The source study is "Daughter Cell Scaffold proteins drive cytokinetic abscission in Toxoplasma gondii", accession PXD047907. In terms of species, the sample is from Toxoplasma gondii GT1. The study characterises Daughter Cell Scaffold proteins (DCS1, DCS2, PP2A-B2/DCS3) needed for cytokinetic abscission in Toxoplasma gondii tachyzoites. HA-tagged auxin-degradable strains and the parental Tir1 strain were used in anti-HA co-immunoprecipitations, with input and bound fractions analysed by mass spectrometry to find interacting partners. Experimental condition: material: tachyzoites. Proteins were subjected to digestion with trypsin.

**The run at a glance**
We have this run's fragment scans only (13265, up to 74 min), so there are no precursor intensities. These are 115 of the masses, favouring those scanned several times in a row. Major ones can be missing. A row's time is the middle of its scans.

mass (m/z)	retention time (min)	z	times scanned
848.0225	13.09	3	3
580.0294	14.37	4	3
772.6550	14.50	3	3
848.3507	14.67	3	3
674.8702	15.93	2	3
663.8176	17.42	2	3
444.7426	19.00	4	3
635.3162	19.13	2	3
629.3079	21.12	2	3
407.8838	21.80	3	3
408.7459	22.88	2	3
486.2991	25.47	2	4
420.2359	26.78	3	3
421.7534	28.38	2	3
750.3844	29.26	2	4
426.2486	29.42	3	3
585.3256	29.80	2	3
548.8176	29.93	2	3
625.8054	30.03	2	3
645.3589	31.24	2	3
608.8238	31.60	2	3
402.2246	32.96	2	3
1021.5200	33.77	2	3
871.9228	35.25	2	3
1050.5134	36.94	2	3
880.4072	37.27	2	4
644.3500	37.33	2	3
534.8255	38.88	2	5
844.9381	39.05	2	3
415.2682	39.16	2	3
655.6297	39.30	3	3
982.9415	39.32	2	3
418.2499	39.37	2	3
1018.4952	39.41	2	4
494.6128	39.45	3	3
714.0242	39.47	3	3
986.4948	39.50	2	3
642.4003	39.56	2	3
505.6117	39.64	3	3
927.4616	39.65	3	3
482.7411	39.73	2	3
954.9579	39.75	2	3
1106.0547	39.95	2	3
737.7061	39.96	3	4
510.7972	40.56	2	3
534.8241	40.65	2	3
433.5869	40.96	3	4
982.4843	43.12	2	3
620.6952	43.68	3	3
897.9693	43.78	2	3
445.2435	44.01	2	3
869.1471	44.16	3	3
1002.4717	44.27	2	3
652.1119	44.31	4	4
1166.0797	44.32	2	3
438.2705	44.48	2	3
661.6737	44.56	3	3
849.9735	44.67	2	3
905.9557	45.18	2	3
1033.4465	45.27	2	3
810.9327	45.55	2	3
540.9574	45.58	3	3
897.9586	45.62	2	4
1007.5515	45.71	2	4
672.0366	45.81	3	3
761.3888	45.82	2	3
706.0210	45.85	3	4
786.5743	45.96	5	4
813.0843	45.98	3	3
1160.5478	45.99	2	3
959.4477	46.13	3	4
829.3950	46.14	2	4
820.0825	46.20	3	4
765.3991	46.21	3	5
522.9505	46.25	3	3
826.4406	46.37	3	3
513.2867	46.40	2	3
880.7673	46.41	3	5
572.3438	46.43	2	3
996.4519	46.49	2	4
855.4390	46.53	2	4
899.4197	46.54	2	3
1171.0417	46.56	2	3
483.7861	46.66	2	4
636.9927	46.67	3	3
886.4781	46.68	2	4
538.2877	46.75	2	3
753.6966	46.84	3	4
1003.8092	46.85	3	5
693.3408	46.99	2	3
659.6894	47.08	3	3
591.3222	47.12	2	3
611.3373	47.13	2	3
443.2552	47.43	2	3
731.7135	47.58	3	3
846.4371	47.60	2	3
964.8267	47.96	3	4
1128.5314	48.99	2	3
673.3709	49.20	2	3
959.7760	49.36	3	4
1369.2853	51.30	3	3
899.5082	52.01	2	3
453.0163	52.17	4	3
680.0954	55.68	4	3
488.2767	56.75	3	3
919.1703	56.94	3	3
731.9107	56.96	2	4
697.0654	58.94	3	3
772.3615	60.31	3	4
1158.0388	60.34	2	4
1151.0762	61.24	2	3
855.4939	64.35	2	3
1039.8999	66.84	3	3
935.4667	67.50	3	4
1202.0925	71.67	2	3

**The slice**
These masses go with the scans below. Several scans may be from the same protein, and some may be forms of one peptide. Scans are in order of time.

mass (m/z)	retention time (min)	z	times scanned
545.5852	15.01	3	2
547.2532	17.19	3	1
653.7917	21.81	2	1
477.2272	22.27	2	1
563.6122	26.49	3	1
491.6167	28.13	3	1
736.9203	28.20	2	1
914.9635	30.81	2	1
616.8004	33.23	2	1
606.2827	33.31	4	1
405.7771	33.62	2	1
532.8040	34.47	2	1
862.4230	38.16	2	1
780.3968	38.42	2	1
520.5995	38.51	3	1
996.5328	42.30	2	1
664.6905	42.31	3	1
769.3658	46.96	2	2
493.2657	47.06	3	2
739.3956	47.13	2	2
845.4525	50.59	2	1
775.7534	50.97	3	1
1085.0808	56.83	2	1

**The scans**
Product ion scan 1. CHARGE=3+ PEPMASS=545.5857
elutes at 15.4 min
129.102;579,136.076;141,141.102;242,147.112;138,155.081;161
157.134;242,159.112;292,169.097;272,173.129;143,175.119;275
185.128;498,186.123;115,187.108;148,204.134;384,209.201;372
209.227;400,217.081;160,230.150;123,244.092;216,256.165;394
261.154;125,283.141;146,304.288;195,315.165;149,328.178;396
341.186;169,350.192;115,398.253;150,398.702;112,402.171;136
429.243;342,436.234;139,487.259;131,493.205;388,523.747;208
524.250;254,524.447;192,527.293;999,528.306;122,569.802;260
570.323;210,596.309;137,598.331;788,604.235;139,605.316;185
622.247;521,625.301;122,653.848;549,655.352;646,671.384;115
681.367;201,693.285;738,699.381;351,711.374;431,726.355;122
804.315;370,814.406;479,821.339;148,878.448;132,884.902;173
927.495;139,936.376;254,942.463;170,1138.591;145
Fragment annotation:
527.29 → b(5)+
598.33 → b(6)+
693.29 → y(6)+
129.10 → y(1)-H2O+
622.25 → y(5)+
185.13 → int(LA)
814.41 → b(8)+
493.21 → y(4)+
204.13 → y(2)+
804.32 → y(7)-NH3+
699.38 → b(7)+
936.38 → y(8)+
157.13 → int(LA-CO)
244.09 → int(DQ)
681.37 → b(7)-H2O+
942.46 → b(9)+
341.19 → b(7)-H2O++
217.08 → int(TD)
398.25 → b(4)+
315.17 → y(3)-H2O+
821.34 → y(7)+
187.11 → y(2)-NH3+
604.24 → y(5)-H2O+
147.11 → y(1)+
402.17 → y(7)-H2O++
186.12 → y(2)-H2O+
350.19 → b(7)++
671.38 → a(7)+
398.70 → b(8)-H2O++
Putative IDs:
1) RLAGEATDQAEC(+57.02)EGK, 99%

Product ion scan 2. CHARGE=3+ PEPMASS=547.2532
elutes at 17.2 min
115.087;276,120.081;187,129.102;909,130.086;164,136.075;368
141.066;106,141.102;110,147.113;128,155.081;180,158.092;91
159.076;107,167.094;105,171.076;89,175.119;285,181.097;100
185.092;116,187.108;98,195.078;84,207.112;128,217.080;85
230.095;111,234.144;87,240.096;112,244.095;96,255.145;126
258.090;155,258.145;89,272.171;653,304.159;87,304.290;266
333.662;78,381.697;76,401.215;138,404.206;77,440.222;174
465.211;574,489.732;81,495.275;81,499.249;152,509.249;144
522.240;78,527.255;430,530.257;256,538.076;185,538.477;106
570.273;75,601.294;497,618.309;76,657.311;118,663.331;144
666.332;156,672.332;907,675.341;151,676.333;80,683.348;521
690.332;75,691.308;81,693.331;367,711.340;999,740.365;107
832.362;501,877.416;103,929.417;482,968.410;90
Fragment annotation:
711.34 → b(7)+
672.33 → y(6)+
272.17 → y(2)+
465.21 → y(8)++
683.35 → a(7)+
832.36 → y(7)+
601.29 → y(5)+
929.42 → y(8)+
527.26 → b(5)+
693.33 → b(7)-H2O+
175.12 → y(1)+
530.26 → y(4)+
155.08 → int(PG)
440.22 → b(4)+
258.09 → int(PC(+57.02))
509.25 → b(5)-H2O+
401.22 → y(3)+
255.15 → y(2)-NH3+
185.09 → int(SP)
230.10 → int(PC(+57.02)-CO)
158.09 → y(1)-NH3+
217.08 → int(ES)
Putative IDs:
1) RPGESPSPC(+57.02)AAEEPR, 99%

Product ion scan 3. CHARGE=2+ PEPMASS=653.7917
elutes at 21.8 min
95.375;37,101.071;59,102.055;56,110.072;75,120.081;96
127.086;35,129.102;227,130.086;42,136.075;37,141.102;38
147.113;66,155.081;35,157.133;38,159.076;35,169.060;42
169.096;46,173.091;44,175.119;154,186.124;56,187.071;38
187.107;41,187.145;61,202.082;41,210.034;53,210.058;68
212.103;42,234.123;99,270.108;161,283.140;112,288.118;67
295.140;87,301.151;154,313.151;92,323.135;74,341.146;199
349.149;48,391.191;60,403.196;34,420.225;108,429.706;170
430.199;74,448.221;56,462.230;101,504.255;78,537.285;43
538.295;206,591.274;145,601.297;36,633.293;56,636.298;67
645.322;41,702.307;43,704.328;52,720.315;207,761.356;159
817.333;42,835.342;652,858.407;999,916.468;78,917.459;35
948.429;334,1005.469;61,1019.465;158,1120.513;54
Fragment annotation:
835.34 → y(7)+
948.43 → y(8)+
720.32 → y(6)+
341.15 → b(4)-H2O+
270.11 → b(3)-H2O+
1019.47 → y(9)+
175.12 → y(1)+
591.27 → y(5)+
462.23 → y(4)+
288.12 → b(3)+
391.19 → y(3)+
102.06 → a(1)+
1120.51 → y(10)+
702.31 → y(6)-H2O+
817.33 → y(7)-H2O+
169.06 → b(2)-H2O+
187.07 → b(2)+
159.08 → a(2)+
Putative IDs:
1) EGTALDEEASER, 99%

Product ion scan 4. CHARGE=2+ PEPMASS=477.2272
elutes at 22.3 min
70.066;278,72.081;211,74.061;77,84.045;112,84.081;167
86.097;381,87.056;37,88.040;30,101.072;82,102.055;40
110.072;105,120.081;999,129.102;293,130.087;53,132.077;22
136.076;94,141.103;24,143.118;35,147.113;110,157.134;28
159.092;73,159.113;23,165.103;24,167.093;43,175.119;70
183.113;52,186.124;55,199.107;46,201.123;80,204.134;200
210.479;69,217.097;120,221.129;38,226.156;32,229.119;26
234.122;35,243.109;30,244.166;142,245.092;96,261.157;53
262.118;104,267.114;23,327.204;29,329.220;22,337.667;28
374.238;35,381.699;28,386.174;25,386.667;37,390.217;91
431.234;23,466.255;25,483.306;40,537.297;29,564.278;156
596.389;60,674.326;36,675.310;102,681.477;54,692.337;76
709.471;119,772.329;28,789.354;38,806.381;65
Fragment annotation:
120.08 → F immonium
129.10 → y(1)-H2O+
204.13 → y(2)+
84.08 → K-NH3 immonium
564.28 → y(5)+
84.05 → Q-NH3 immonium
147.11 → y(1)+
262.12 → b(2)+
675.31 → y(6)-NH3+
245.09 → b(2)-NH3+
390.22 → y(3)+
101.07 → Q immonium
692.34 → y(6)+
159.09 → W immonium
806.38 → y(7)+
186.12 → y(2)-H2O+
130.09 → y(1)-NH3+
789.35 → y(7)-NH3+
87.06 → N immonium
674.33 → y(6)-H2O+
234.12 → a(2)+
337.67 → y(6)-H2O++
Putative IDs:
1) FNQSSWGK, 99%

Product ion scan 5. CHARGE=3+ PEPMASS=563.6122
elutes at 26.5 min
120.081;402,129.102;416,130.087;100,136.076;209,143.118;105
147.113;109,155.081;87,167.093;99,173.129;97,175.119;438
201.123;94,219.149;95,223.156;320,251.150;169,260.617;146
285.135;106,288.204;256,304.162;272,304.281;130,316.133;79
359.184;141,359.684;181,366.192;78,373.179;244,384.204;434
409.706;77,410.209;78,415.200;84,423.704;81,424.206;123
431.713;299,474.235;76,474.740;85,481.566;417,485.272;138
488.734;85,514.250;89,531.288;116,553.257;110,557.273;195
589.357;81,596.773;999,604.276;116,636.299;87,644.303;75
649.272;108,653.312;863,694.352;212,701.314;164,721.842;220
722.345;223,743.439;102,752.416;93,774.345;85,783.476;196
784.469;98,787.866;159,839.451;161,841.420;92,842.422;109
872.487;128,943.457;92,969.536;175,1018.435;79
Fragment annotation:
596.77 → y(10)++
653.31 → y(11)++
175.12 → y(1)+
384.20 → b(3)+
481.57 → y(12)+++
120.08 → F immonium
431.71 → y(6)++
304.16 → y(2)+
722.35 → y(12)++ isotope
721.84 → y(12)++
553.26 → y(9)++
219.15 → a(2)+
366.19 → b(3)-H2O+
644.30 → y(11)-H2O++
Putative IDs:
1) VFHISAGDC(+57.02)LREER, 99%

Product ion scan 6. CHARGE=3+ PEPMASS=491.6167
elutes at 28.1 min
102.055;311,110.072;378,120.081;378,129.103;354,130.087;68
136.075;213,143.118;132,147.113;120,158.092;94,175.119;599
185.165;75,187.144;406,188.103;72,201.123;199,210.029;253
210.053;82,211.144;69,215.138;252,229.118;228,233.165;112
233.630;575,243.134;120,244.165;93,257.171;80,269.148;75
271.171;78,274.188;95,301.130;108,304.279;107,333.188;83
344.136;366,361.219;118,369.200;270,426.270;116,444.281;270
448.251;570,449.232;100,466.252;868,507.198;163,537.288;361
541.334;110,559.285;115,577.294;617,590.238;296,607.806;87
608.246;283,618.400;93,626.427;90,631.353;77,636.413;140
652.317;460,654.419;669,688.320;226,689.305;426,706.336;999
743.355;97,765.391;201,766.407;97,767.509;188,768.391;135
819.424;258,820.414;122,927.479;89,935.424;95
Fragment annotation:
706.34 → y(6)+
654.42 → b(6)+
577.29 → y(5)+
175.12 → y(1)+
448.25 → y(4)+
689.31 → y(6)-NH3+
102.06 → E immonium
444.28 → b(4)+
819.42 → y(7)+
688.32 → y(6)-H2O+
767.51 → b(7)+
636.41 → b(6)-H2O+
361.22 → y(3)+
426.27 → b(4)-H2O+
559.29 → y(5)-H2O+
541.33 → b(5)+
274.19 → y(2)+
158.09 → y(1)-NH3+
626.43 → a(6)+
271.17 → b(5)++
Putative IDs:
1) KLTTPLIEESSVR, 99%

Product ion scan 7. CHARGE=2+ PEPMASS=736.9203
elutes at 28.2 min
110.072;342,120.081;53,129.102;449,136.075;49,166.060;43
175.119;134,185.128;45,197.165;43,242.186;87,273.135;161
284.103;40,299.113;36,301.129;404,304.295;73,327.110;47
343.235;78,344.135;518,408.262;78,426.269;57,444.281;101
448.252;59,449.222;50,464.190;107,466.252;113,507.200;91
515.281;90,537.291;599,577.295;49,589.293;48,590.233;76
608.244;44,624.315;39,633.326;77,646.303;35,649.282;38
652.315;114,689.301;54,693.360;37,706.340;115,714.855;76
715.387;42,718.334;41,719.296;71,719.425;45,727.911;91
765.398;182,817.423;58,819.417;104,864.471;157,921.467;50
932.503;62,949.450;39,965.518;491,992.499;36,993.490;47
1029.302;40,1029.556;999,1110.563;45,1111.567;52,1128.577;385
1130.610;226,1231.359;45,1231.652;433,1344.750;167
The same neutral mass as scan 6, at another charge and at about the same time. Shared peaks include scan 6's b(4)+, y(1)+, y(4)+, y(5)+, y(6)+ and y(7)+.
Fragment annotation:
1029.56 → y(9)+
1231.65 → y(11)+
1130.61 → y(10)+
1344.75 → y(12)+
175.12 → y(1)+
706.34 → y(6)+
819.42 → y(7)+
444.28 → b(4)+
727.91 → p-H2O++
515.28 → y(9)++
242.19 → b(2)+
343.24 → b(3)+
932.50 → y(8)+
448.25 → y(4)+
426.27 → b(4)-H2O+
689.30 → y(6)-NH3+
577.30 → y(5)+
Putative IDs:
1) KLTTPLIEESSVR, 99%

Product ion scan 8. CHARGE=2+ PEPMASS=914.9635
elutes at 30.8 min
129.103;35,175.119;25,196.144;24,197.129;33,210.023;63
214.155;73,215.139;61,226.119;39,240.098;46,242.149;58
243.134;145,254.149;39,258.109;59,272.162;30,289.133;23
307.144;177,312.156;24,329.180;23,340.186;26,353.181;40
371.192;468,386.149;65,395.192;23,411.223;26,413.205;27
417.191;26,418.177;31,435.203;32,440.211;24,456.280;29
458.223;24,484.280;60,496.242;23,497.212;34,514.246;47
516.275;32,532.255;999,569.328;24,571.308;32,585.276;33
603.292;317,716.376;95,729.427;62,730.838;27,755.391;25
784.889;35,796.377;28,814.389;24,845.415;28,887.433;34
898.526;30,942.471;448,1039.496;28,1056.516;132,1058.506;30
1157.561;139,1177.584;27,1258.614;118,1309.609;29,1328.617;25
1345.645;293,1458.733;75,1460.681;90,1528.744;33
Fragment annotation:
532.26 → y(4)+
371.19 → b(3)+
942.47 → y(8)+
603.29 → y(5)+
1345.65 → y(12)+
307.14 → y(2)+
243.13 → b(2)+
1157.56 → y(10)+
1056.52 → y(9)+
1258.61 → y(11)+
716.38 → y(6)+
1458.73 → y(13)+
214.16 → int(QI-CO)
386.15 → int(PQC(+57.02))
215.14 → a(2)+
484.28 → b(4)+
258.11 → int(EQ)
242.15 → int(QI)
514.25 → y(4)-H2O+
240.10 → int(EQ-H2O)
353.18 → b(3)-H2O+
226.12 → int(PQ)
129.10 → y(1)-H2O+
784.89 → y(14)-H2O++
571.31 → b(5)+
435.20 → y(3)+
418.18 → y(3)-NH3+
456.28 → a(4)+
845.42 → y(7)+
1039.50 → y(9)-NH3+
340.19 → int(PEL)
411.22 → int(PELA)
417.19 → y(3)-H2O+
755.39 → b(7)-H2O+
1328.62 → y(12)-NH3+
458.22 → int(EQIS)
289.13 → y(2)-H2O+
329.18 → int(QIS)
Putative IDs:
1) LEQISTTNPELAPQC(+57.02)K, 99%

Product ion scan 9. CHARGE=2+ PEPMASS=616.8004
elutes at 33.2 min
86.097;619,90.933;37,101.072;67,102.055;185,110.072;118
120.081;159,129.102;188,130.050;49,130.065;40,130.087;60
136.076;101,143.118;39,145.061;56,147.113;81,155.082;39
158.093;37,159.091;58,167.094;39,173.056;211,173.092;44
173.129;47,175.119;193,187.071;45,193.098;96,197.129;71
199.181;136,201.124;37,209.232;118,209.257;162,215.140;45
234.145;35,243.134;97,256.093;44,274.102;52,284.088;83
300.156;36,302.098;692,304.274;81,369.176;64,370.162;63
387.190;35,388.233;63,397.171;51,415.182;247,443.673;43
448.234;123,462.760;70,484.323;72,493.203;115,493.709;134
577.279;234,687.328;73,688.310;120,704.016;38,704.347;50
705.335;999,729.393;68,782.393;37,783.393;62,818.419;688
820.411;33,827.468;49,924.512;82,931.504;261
Fragment annotation:
705.34 → y(5)+
302.10 → b(3)+
818.42 → y(6)+
86.10 → L/I immonium
931.50 → y(7)+
415.18 → b(4)+
577.28 → y(4)+
173.06 → b(2)+
175.12 → y(1)+
102.06 → E immonium
448.23 → y(3)+
688.31 → y(5)-NH3+
243.13 → int(EL)
284.09 → b(3)-H2O+
687.33 → y(5)-H2O+
101.07 → Q immonium
145.06 → a(2)+
274.10 → a(3)+
397.17 → b(4)-H2O+
187.07 → int(GE)
215.14 → int(EL-CO)
158.09 → y(1)-NH3+
300.16 → int(GEL)
387.19 → a(4)+
Putative IDs:
1) DGELIQEC(+57.02)IR, 99%

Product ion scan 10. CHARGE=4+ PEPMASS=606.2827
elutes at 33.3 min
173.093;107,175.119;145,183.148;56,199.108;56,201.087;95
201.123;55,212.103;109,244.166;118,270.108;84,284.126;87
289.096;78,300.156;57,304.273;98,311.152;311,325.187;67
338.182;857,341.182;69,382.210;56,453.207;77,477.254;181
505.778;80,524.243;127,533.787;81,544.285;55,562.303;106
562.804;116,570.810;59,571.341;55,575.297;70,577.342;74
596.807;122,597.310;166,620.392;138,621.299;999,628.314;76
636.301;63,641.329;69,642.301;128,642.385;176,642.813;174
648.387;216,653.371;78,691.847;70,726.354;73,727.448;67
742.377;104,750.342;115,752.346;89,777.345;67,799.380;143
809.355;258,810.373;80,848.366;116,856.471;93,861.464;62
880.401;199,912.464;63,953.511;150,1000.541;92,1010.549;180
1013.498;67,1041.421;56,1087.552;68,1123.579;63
Fragment annotation:
621.30 → y(5)+
338.18 → y(2)+
311.15 → y(5)++
809.36 → y(7)+
880.40 → y(8)+
477.25 → b(8)++
175.12 → y(1)+
524.24 → y(4)+
562.80 → b(10)++ isotope
212.10 → int(PN)
562.30 → b(10)++
742.38 → b(6)+
752.35 → y(6)+
284.13 → int(PAD)
533.79 → b(9)++
289.10 → int(C(+57.02)AG)
453.21 → y(3)+
691.85 → b(12)++
641.33 → b(5)+
325.19 → int(PNI)
1123.58 → b(10)+
382.21 → int(PNIG)
199.11 → int(TP)
Putative IDs:
1) KVEHFTPNIGC(+57.02)VC(+57.02)AGMPADYR, 99%

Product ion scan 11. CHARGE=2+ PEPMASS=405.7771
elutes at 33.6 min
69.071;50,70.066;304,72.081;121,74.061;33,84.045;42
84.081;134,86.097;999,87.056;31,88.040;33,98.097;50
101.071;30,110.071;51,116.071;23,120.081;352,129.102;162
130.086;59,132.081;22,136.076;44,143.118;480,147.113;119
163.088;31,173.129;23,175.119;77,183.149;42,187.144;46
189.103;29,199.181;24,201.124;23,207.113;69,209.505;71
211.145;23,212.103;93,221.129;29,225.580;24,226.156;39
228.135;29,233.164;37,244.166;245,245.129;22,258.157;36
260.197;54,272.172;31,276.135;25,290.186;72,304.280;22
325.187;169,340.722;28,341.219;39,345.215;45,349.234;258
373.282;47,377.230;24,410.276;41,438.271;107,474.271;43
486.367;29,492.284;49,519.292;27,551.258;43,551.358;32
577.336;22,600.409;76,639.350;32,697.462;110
Fragment annotation:
86.10 → L/I immonium
70.07 → P immonium
349.23 → y(6)++
325.19 → b(3)+
129.10 → y(1)-H2O+
84.08 → K-NH3 immonium
147.11 → y(1)+
697.46 → y(6)+
438.27 → b(4)+
212.10 → int(PN)
600.41 → y(5)+
130.09 → y(1)-NH3+
260.20 → y(2)+
373.28 → y(3)+
183.15 → a(2)+
410.28 → a(4)+
341.22 → int(NII)
551.36 → b(5)+
87.06 → N immonium
228.14 → int(NI)
486.37 → y(4)+
340.72 → y(6)-NH3++
211.15 → b(2)+
Putative IDs:
1) IPNIILK, 99%

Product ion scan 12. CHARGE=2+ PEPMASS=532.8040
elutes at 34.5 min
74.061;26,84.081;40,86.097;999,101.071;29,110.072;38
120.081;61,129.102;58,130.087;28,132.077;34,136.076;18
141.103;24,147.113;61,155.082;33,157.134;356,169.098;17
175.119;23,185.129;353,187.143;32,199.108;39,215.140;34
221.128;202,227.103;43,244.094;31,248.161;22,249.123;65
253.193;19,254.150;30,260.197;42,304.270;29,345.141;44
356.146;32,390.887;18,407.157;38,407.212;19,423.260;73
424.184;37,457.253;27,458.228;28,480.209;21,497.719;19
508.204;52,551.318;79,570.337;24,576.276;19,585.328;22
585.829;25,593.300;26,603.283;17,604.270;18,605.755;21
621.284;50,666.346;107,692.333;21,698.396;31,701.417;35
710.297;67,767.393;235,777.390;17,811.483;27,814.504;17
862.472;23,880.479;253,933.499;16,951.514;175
Fragment annotation:
86.10 → L/I immonium
157.13 → a(2)+
185.13 → b(2)+
880.48 → y(7)+
767.39 → y(6)+
951.51 → y(8)+
666.35 → y(5)+
551.32 → y(4)+
423.26 → y(3)+
147.11 → y(1)+
129.10 → y(1)-H2O+
508.20 → int(TDQY)
345.14 → int(TDQ)
260.20 → y(2)+
84.08 → K-NH3 immonium
407.16 → int(DQY)
215.14 → int(LT)
187.14 → int(LT-CO)
244.09 → int(DQ)
101.07 → Q immonium
130.09 → y(1)-NH3+
74.06 → T immonium
862.47 → y(7)-H2O+
136.08 → Y immonium
933.50 → y(8)-H2O+
Putative IDs:
1) IALTDQYLK, 99%

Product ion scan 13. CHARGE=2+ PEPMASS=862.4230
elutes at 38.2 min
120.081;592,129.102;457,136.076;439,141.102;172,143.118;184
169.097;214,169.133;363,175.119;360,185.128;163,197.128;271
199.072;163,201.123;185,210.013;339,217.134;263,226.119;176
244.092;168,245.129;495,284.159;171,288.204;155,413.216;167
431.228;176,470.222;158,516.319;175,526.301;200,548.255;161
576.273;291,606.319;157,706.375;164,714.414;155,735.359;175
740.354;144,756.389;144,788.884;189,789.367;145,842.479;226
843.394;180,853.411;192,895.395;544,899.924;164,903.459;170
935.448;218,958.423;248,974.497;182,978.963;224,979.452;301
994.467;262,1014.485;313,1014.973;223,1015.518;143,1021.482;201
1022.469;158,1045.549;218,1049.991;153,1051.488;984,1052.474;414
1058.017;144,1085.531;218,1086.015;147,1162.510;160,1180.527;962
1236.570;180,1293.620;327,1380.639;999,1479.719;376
Fragment annotation:
1380.64 → y(13)+
1051.49 → y(10)+
1180.53 → y(11)+
120.08 → F immonium
895.40 → y(8)+
245.13 → b(2)+
1479.72 → y(14)+
169.13 → int(PV-CO)
175.12 → y(1)+
1293.62 → y(12)+
197.13 → int(PV)
217.13 → a(2)+
994.47 → y(9)+
526.30 → b(5)-H2O+
853.41 → p-H2O++
788.88 → y(15)++
201.12 → int(SI)
431.23 → b(4)+
735.36 → y(7)+
284.16 → int(PVS)
413.22 → b(4)-H2O+
1162.51 → y(11)-H2O+
606.32 → y(6)+
740.35 → y(14)++
Putative IDs:
1) FPVSIEGVC(+57.02)ESGSTVR, 99%

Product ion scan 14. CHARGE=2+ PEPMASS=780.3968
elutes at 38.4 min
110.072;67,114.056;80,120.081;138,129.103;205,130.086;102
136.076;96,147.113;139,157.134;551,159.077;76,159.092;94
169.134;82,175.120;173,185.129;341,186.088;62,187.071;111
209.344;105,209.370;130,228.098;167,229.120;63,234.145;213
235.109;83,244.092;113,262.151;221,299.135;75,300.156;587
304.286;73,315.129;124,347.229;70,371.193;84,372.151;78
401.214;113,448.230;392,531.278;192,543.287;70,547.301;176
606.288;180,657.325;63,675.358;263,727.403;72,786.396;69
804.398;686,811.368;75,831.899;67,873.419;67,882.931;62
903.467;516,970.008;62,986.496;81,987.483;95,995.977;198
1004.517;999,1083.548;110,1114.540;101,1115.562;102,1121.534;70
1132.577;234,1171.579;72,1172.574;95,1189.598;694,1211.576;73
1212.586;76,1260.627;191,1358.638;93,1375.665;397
Fragment annotation:
1004.52 → y(8)+
1189.60 → y(10)+
804.40 → y(6)+
300.16 → b(3)+
157.13 → a(2)+
903.47 → y(7)+
1375.67 → y(12)+
448.23 → y(3)+
185.13 → b(2)+
675.36 → y(5)+
1132.58 → y(9)+
262.15 → y(2)+
1260.63 → y(11)+
547.30 → y(4)+
175.12 → y(1)+
244.09 → int(DAG)
187.07 → int(DA)
1115.56 → y(9)-NH3+
1172.57 → y(10)-NH3+
987.48 → y(8)-NH3+
159.09 → W immonium
1358.64 → y(12)-NH3+
371.19 → b(4)+
986.50 → y(8)-H2O+
372.15 → int(DAGQ)
159.08 → int(DA-CO)
1171.58 → y(10)-H2O+
786.40 → y(6)-H2O+
229.12 → int(ID)
657.33 → b(7)+
186.09 → int(GQ)
Putative IDs:
1) AIDAGQTVEQVWSR, 99%

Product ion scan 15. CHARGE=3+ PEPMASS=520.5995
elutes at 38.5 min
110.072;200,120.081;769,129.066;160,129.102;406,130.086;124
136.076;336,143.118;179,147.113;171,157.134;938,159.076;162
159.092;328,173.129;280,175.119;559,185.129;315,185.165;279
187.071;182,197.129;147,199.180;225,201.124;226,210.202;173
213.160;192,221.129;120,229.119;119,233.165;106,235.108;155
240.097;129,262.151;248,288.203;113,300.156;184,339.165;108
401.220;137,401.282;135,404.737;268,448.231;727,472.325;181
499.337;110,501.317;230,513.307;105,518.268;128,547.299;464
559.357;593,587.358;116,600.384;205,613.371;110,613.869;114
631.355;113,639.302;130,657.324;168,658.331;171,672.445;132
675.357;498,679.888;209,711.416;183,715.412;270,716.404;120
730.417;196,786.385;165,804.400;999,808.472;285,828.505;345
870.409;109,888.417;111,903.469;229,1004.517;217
Same neutral mass as scan 14, at another charge and at about the same time. The peaks in common include scan 14's y(1)+, y(2)+, y(3)+, y(4)+, y(5)+, y(6)+, y(7)+ and y(8)+.
Fragment annotation:
804.40 → y(6)+
157.13 → a(2)+
448.23 → y(3)+
175.12 → y(1)+
675.36 → y(5)+
547.30 → y(4)+
159.09 → W immonium
185.13 → b(2)+
262.15 → y(2)+
903.47 → y(7)+
1004.52 → y(8)+
300.16 → b(3)+
658.33 → y(5)-NH3+
657.32 → b(7)+
786.39 → y(6)-H2O+
Putative IDs:
1) AIDAGQTVEQVWSR, 99%

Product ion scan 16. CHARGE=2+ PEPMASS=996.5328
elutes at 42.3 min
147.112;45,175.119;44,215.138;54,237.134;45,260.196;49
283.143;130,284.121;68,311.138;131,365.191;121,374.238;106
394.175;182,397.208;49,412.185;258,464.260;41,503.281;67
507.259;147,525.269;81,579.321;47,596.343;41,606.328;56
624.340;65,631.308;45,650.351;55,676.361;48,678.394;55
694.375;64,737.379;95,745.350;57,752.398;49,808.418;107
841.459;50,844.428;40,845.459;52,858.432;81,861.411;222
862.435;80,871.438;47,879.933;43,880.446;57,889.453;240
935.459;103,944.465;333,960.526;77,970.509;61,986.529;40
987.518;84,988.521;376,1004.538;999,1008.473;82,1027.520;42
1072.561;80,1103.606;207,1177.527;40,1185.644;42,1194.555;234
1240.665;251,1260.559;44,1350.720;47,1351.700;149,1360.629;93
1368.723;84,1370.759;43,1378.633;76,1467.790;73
Fragment annotation:
1004.54 → y(9)+
988.52 → b(8)+
412.19 → b(3)+
1240.67 → y(11)+
889.45 → b(7)+
1103.61 → y(10)+
394.18 → b(3)-H2O+
1351.70 → y(12)-NH3+
507.26 → b(4)-H2O+
311.14 → b(2)+
283.14 → a(2)+
365.19 → int(VQH)
808.42 → y(7)+
374.24 → y(3)+
737.38 → y(6)+
987.52 → p-H2O++
1368.72 → y(12)+
525.27 → b(4)+
960.53 → a(8)+
1467.79 → y(13)+
503.28 → y(4)+
624.34 → b(5)+
970.51 → b(8)-H2O+
606.33 → b(5)-H2O+
650.35 → y(5)+
215.14 → int(TL)
841.46 → y(15)++
260.20 → y(2)+
752.40 → b(6)+
871.44 → b(7)-H2O+
1350.72 → y(12)-H2O+
631.31 → int(PVASFE)
237.13 → int(HV)
147.11 → y(1)+
596.34 → a(5)+
464.26 → int(VQHV)
986.53 → y(9)-H2O+
Putative IDs:
1) FYTLVQHVPVASFENLK, 99%

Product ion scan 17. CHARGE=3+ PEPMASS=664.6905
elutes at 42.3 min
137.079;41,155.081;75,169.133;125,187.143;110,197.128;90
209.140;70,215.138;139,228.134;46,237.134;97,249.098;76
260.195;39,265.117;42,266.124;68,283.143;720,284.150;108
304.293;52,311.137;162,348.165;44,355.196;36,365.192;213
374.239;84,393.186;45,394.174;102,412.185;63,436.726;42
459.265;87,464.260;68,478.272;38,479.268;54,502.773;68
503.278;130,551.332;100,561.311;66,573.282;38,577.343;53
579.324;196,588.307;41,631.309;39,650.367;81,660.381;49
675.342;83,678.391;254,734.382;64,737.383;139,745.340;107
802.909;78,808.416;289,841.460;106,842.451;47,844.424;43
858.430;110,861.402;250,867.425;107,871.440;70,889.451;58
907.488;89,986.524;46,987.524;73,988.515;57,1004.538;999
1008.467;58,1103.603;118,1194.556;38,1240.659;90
The same neutral mass as scan 16, in a different charge state and at about the same time. Shared peaks include scan 16's y(3)+, y(4)+, y(6)+, y(7)+, y(9)+, y(10)+, y(11)+ and y(15)++.
Fragment annotation:
1004.54 → y(9)+
283.14 → a(2)+
808.42 → y(7)+
365.19 → int(VQH)
311.14 → b(2)+
215.14 → int(TL)
737.38 → y(6)+
503.28 → y(4)+
169.13 → int(VP-CO)
1103.60 → y(10)+
858.43 → b(15)-NH3++
187.14 → int(TL-CO)
841.46 → y(15)++
394.17 → b(3)-H2O+
237.13 → int(HV)
1240.66 → y(11)+
197.13 → int(VP)
907.49 → y(8)+
374.24 → y(3)+
209.14 → int(HV-CO)
871.44 → b(7)-H2O+
464.26 → int(VQHV)
502.77 → y(9)++
266.12 → int(QH)
561.31 → y(15)+++
734.38 → b(6)-H2O+
412.19 → b(3)+
889.45 → b(7)+
988.52 → b(8)+
228.13 → int(VQ)
986.52 → y(9)-H2O+
265.12 → int(YT)
631.31 → int(PVASFE)
260.20 → y(2)+
478.27 → int(LVQH)
355.20 → int(PVAS)
Putative IDs:
1) FYTLVQHVPVASFENLK, 99%

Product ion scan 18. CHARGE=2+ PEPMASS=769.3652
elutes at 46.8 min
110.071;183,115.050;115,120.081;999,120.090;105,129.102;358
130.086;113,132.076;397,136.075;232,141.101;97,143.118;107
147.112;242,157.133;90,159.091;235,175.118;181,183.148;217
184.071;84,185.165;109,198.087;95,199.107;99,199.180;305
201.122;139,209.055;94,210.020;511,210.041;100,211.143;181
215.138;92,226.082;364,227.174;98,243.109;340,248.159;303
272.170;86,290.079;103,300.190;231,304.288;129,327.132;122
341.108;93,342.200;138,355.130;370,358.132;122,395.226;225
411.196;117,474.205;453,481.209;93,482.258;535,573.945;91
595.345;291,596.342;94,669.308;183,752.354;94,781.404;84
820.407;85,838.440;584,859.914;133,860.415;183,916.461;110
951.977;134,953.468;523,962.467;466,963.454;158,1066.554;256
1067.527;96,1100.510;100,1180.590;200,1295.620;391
Fragment annotation:
120.08 → F immonium
838.44 → y(7)+
482.26 → y(4)+
953.47 → y(8)+
1295.62 → y(11)+
226.08 → b(2)-NH3+
129.10 → y(1)-H2O+
243.11 → b(2)+
248.16 → y(2)+
595.35 → y(5)+
1066.55 → y(9)+
147.11 → y(1)+
159.09 → W immonium
395.23 → y(3)+
1180.59 → y(10)+
201.12 → int(LS)
358.13 → b(3)+
130.09 → y(1)-NH3+
341.11 → b(3)-NH3+
Putative IDs:
1) NQDNLDGWLSFTK, 99%

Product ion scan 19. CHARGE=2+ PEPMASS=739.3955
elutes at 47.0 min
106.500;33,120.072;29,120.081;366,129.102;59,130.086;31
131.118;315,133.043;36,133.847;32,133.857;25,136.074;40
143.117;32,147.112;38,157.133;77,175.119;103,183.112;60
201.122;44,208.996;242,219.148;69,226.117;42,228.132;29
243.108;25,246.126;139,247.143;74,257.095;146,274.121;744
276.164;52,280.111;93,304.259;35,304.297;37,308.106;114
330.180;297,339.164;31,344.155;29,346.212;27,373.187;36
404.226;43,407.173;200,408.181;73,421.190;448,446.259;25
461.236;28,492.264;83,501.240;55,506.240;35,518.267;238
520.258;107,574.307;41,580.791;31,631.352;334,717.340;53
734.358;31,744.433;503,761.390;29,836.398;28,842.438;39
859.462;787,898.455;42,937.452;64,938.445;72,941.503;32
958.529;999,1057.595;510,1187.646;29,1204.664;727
Fragment annotation:
958.53 → y(8)+
859.46 → y(7)+
274.12 → b(2)+
1204.66 → y(10)+
1057.60 → y(9)+
744.43 → y(6)+
421.19 → b(3)+
120.08 → F immonium
631.35 → y(5)+
518.27 → y(4)+
407.17 → int(C(+57.02)FV)
246.13 → a(2)+
308.11 → int(C(+57.02)F)
520.26 → b(4)+
175.12 → y(1)+
280.11 → int(C(+57.02)F-CO)
492.26 → a(4)+
247.14 → int(FV)
219.15 → int(FV-CO)
501.24 → y(4)-NH3+
276.16 → y(2)+
404.23 → y(3)+
842.44 → y(7)-NH3+
133.04 → C(cam) immonium
506.24 → int(C(+57.02)FVV)
941.50 → y(8)-NH3+
734.36 → b(6)+
1187.65 → y(10)-NH3+
344.16 → int(NQT)
228.13 → int(IN)
461.24 → int(FVVD)
346.21 → int(FVV)
243.11 → int(NQ)
Putative IDs:
1) LC(+57.02)FVVDIINQTR, 99%

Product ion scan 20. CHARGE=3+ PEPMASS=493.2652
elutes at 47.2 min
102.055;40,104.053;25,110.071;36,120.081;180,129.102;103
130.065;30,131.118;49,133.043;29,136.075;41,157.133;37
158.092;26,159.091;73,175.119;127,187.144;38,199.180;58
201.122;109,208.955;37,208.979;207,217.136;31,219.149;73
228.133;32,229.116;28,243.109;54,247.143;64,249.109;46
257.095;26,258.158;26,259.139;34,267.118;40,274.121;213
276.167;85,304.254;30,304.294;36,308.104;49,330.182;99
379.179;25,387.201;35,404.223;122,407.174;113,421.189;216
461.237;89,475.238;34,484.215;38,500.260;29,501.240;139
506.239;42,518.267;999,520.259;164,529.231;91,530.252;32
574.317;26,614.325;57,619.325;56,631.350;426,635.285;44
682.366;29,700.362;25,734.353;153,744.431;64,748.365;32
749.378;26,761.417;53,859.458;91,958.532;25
The same neutral mass as scan 19, at another charge and at about the same time. The peaks in common include scan 19's y(1)+, y(2)+, y(3)+, y(4)+, y(5)+, y(6)+, y(7)+ and y(8)+.
Fragment annotation:
518.27 → y(4)+
631.35 → y(5)+
421.19 → b(3)+
274.12 → b(2)+
120.08 → F immonium
520.26 → b(4)+
734.35 → b(6)+
501.24 → y(4)-NH3+
175.12 → y(1)+
404.22 → y(3)+
407.17 → int(C(+57.02)FV)
201.12 → int(DI-CO)
859.46 → y(7)+
461.24 → int(FVVD)
276.17 → y(2)+
219.15 → int(FV-CO)
247.14 → int(FV)
744.43 → y(6)+
614.33 → y(5)-NH3+
619.33 → b(5)+
243.11 → int(NQ)
308.10 → int(C(+57.02)F)
506.24 → int(C(+57.02)FVV)
387.20 → y(3)-NH3+
259.14 → y(2)-NH3+
228.13 → int(IN)
500.26 → y(4)-H2O+
133.04 → C(cam) immonium
229.12 → int(DI)
158.09 → y(1)-NH3+
258.16 → y(2)-H2O+
958.53 → y(8)+
Putative IDs:
1) LC(+57.02)FVVDIINQTR, 99%

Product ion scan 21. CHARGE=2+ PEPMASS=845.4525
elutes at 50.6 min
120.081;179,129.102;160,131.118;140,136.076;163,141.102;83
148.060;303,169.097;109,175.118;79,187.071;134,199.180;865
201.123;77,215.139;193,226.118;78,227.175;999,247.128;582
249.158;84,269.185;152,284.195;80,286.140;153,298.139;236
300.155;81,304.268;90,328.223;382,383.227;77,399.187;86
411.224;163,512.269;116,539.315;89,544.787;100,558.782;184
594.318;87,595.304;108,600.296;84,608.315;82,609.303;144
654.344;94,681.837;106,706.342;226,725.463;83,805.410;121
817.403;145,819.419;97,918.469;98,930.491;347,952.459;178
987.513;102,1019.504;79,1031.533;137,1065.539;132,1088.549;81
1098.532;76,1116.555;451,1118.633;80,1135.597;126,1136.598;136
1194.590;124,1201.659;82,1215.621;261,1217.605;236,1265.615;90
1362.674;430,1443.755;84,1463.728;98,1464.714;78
Fragment annotation:
227.18 → b(2)+
199.18 → a(2)+
247.13 → y(2)+
1362.67 → y(12)+
328.22 → b(3)+
148.06 → y(1)+
298.14 → int(PAE)
215.14 → int(LT)
952.46 → y(8)+
411.22 → int(PAEI)
136.08 → Y immonium
286.14 → int(GEV)
187.07 → int(GE)
1065.54 → y(9)+
1194.59 → y(10)+
169.10 → int(PA)
681.84 → y(12)++
1463.73 → y(13)+
654.34 → int(PAEIKD)
1265.62 → y(11)+
539.32 → int(PAEIK)
399.19 → int(TPAE)
1443.76 → b(13)+
141.10 → int(PA-CO)
300.16 → int(LGE)
383.23 → int(LTPA)
Putative IDs:
1) ILTPAEIKDYLGEVE, 99%

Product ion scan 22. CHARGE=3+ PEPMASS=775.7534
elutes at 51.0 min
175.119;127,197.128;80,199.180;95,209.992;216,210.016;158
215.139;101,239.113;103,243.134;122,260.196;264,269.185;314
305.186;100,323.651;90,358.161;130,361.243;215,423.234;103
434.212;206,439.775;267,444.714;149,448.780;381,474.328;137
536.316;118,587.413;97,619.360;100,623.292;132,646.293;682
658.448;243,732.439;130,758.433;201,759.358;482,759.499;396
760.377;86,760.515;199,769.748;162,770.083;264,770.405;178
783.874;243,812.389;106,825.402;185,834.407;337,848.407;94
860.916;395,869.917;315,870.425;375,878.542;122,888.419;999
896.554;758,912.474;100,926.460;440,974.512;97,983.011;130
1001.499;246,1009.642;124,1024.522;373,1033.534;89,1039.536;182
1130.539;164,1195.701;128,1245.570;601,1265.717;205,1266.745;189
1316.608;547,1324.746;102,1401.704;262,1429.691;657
Fragment annotation:
888.42 → b(7)+
896.55 → y(8)+
646.29 → b(5)+
1429.69 → b(12)+
1245.57 → b(10)+
1316.61 → b(11)+
926.46 → b(16)++
759.50 → y(7)+
860.92 → b(15)-H2O++
448.78 → y(8)++
870.43 → b(15)++ isotope
1024.52 → b(18)-H2O++
834.41 → b(14)++
869.92 → b(15)++
439.78 → y(8)-H2O++
260.20 → y(2)+
770.08 → p-NH3+++
1401.70 → a(12)+
1001.50 → b(8)+
658.45 → y(6)+
783.87 → b(13)++
361.24 → y(3)+
434.21 → b(3)+
825.40 → b(14)-H2O++
1130.54 → b(9)+
769.75 → p-H2O+++
444.71 → b(7)++
474.33 → y(4)+
623.29 → b(10)++
358.16 → int(DIE)
983.01 → b(17)++
1195.70 → y(11)+
1009.64 → y(9)+
243.13 → int(IE)
878.54 → y(8)-H2O+
423.23 → int(AIHT)
239.11 → int(HT)
1324.75 → y(12)+
215.14 → int(LT)
587.41 → y(5)+
323.65 → b(5)++
1033.53 → b(18)++
197.13 → int(LT-H2O)
Putative IDs:
1) RYNPDIELEDAIHTAILTLK, 99%

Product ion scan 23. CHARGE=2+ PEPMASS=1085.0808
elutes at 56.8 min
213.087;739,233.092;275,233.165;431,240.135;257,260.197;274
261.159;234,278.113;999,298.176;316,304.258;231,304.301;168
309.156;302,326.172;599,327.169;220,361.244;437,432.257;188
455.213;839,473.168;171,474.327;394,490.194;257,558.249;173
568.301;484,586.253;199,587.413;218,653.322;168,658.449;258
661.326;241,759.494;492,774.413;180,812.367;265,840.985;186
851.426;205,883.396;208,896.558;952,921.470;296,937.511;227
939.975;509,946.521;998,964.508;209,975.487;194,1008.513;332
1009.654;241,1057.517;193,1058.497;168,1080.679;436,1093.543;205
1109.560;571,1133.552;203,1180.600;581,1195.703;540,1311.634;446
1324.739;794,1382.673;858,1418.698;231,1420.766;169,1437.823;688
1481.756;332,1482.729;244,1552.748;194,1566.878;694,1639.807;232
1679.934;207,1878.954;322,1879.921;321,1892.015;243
Relative to scan 22, this peptide measures about 156.09 Da lighter. Shared peaks include that scan's y(4)+, y(5)+, y(6)+, y(7)+, y(8)+, y(9)+, y(11)+ and y(12)+. Shifted by that mass: that scan's b(3)+ to 278.11 (b(2)+ here), b(5)+ to 490.19 (b(4)+ here).
Fragment annotation:
278.11 → b(2)+
946.52 → y(17)++
896.56 → y(8)+
455.21 → int(PDIE)
1324.74 → y(12)+
213.09 → int(PD)
1566.88 → y(14)+
1437.82 → y(13)+
326.17 → int(PDI)
1195.70 → y(11)+
759.49 → y(7)+
568.30 → int(PDIEL)
361.24 → y(3)+
1080.68 → y(10)+
474.33 → y(4)+
260.20 → y(2)+
658.45 → y(6)+
490.19 → b(4)+
1892.02 → y(17)+
1009.65 → y(9)+
937.51 → y(17)-H2O++
587.41 → y(5)+
1679.93 → y(15)+
586.25 → b(5)-NH3+
473.17 → b(4)-NH3+
Putative IDs:
1) YNPDIELEDAIHTAILTLK, 99%

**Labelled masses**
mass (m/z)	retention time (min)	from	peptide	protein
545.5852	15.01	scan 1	RLAGEATDQAEC(+57.02)EGK	Ribosomal RNA-processing protein 44 (S7UYS7)
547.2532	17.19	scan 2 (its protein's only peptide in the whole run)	RPGESPSPC(+57.02)AAEEPR	Phosphoglycerate mutase family protein (S7W2Y0) (rests on one peptide)
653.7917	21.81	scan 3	EGTALDEEASER	Ribosomal RNA-processing protein 44 (S7UYS7)
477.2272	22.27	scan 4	FNQSSWGK	Ribosomal protein RPL14 (S7VPP6)
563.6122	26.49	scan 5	VFHISAGDC(+57.02)LREER	UMP-CMP kinase (S7W7X0)
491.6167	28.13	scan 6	KLTTPLIEESSVR	Proteasome subunit alpha type-2 (A0A125YFE8)
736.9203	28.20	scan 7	KLTTPLIEESSVR	Proteasome subunit alpha type-2 (A0A125YFE8)
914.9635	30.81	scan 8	LEQISTTNPELAPQC(+57.02)K	UMP-CMP kinase (S7W7X0)
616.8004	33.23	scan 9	DGELIQEC(+57.02)IR	UMP-CMP kinase (S7W7X0)
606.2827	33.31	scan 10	KVEHFTPNIGC(+57.02)VC(+57.02)AGMPADYR	Proteasome subunit alpha type-2 (A0A125YFE8)
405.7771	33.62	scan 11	IPNIILK	Ribosomal RNA-processing protein 44 (S7UYS7)
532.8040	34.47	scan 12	IALTDQYLK	Ribosomal protein RPL14 (S7VPP6)
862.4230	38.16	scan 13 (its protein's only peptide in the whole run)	FPVSIEGVC(+57.02)ESGSTVR	Uncharacterized protein (S7WAS1) (rests on one peptide)
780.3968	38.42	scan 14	AIDAGQTVEQVWSR	UMP-CMP kinase (S7W7X0)
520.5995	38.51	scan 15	AIDAGQTVEQVWSR	UMP-CMP kinase (S7W7X0)
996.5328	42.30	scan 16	FYTLVQHVPVASFENLK	Ribosomal protein RPL31 (A0A125YYY2)
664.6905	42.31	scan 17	FYTLVQHVPVASFENLK	Ribosomal protein RPL31 (A0A125YYY2)
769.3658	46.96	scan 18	NQDNLDGWLSFTK	UMP-CMP kinase (S7W7X0)
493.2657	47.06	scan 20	LC(+57.02)FVVDIINQTR	Ribosomal protein RPL14 (S7VPP6)
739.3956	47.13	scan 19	LC(+57.02)FVVDIINQTR	Ribosomal protein RPL14 (S7VPP6)
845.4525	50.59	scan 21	ILTPAEIKDYLGEVE	Proteasome subunit alpha type-2 (A0A125YFE8)
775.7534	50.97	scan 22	RYNPDIELEDAIHTAILTLK	Proteasome subunit alpha type-2 (A0A125YFE8)
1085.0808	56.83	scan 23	YNPDIELEDAIHTAILTLK	Proteasome subunit alpha type-2 (A0A125YFE8)

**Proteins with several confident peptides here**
- Scans 1, 3 and 11: 3 peptides of Ribosomal RNA-processing protein 44 (TGGT1_261050, S7UYS7). These scans cover residues 13-27, 522-528 and 660-671 of its 1149 residues.
- Scans 4, 12, 19 and 20: 3 peptides of Ribosomal protein RPL14 (TGGT1_267060, S7VPP6). These scans cover residues 25-36, 80-88 and 111-118 of its 157 residues.
- Scans 5, 8, 9, 14, 15 and 18: 5 peptides of UMP-CMP kinase (TGGT1_257740, S7W7X0). These scans cover residues 246-259, 266-275, 310-322, 330-345 and 441-454 of its 462 residues.
- Scans 6, 7, 10, 21, 22 and 23: 5 peptides of Proteasome subunit alpha type-2 (TGGT1_287210, A0A125YFE8). These scans cover residues 52-85, 178-197 and 222-236 of its 236 residues.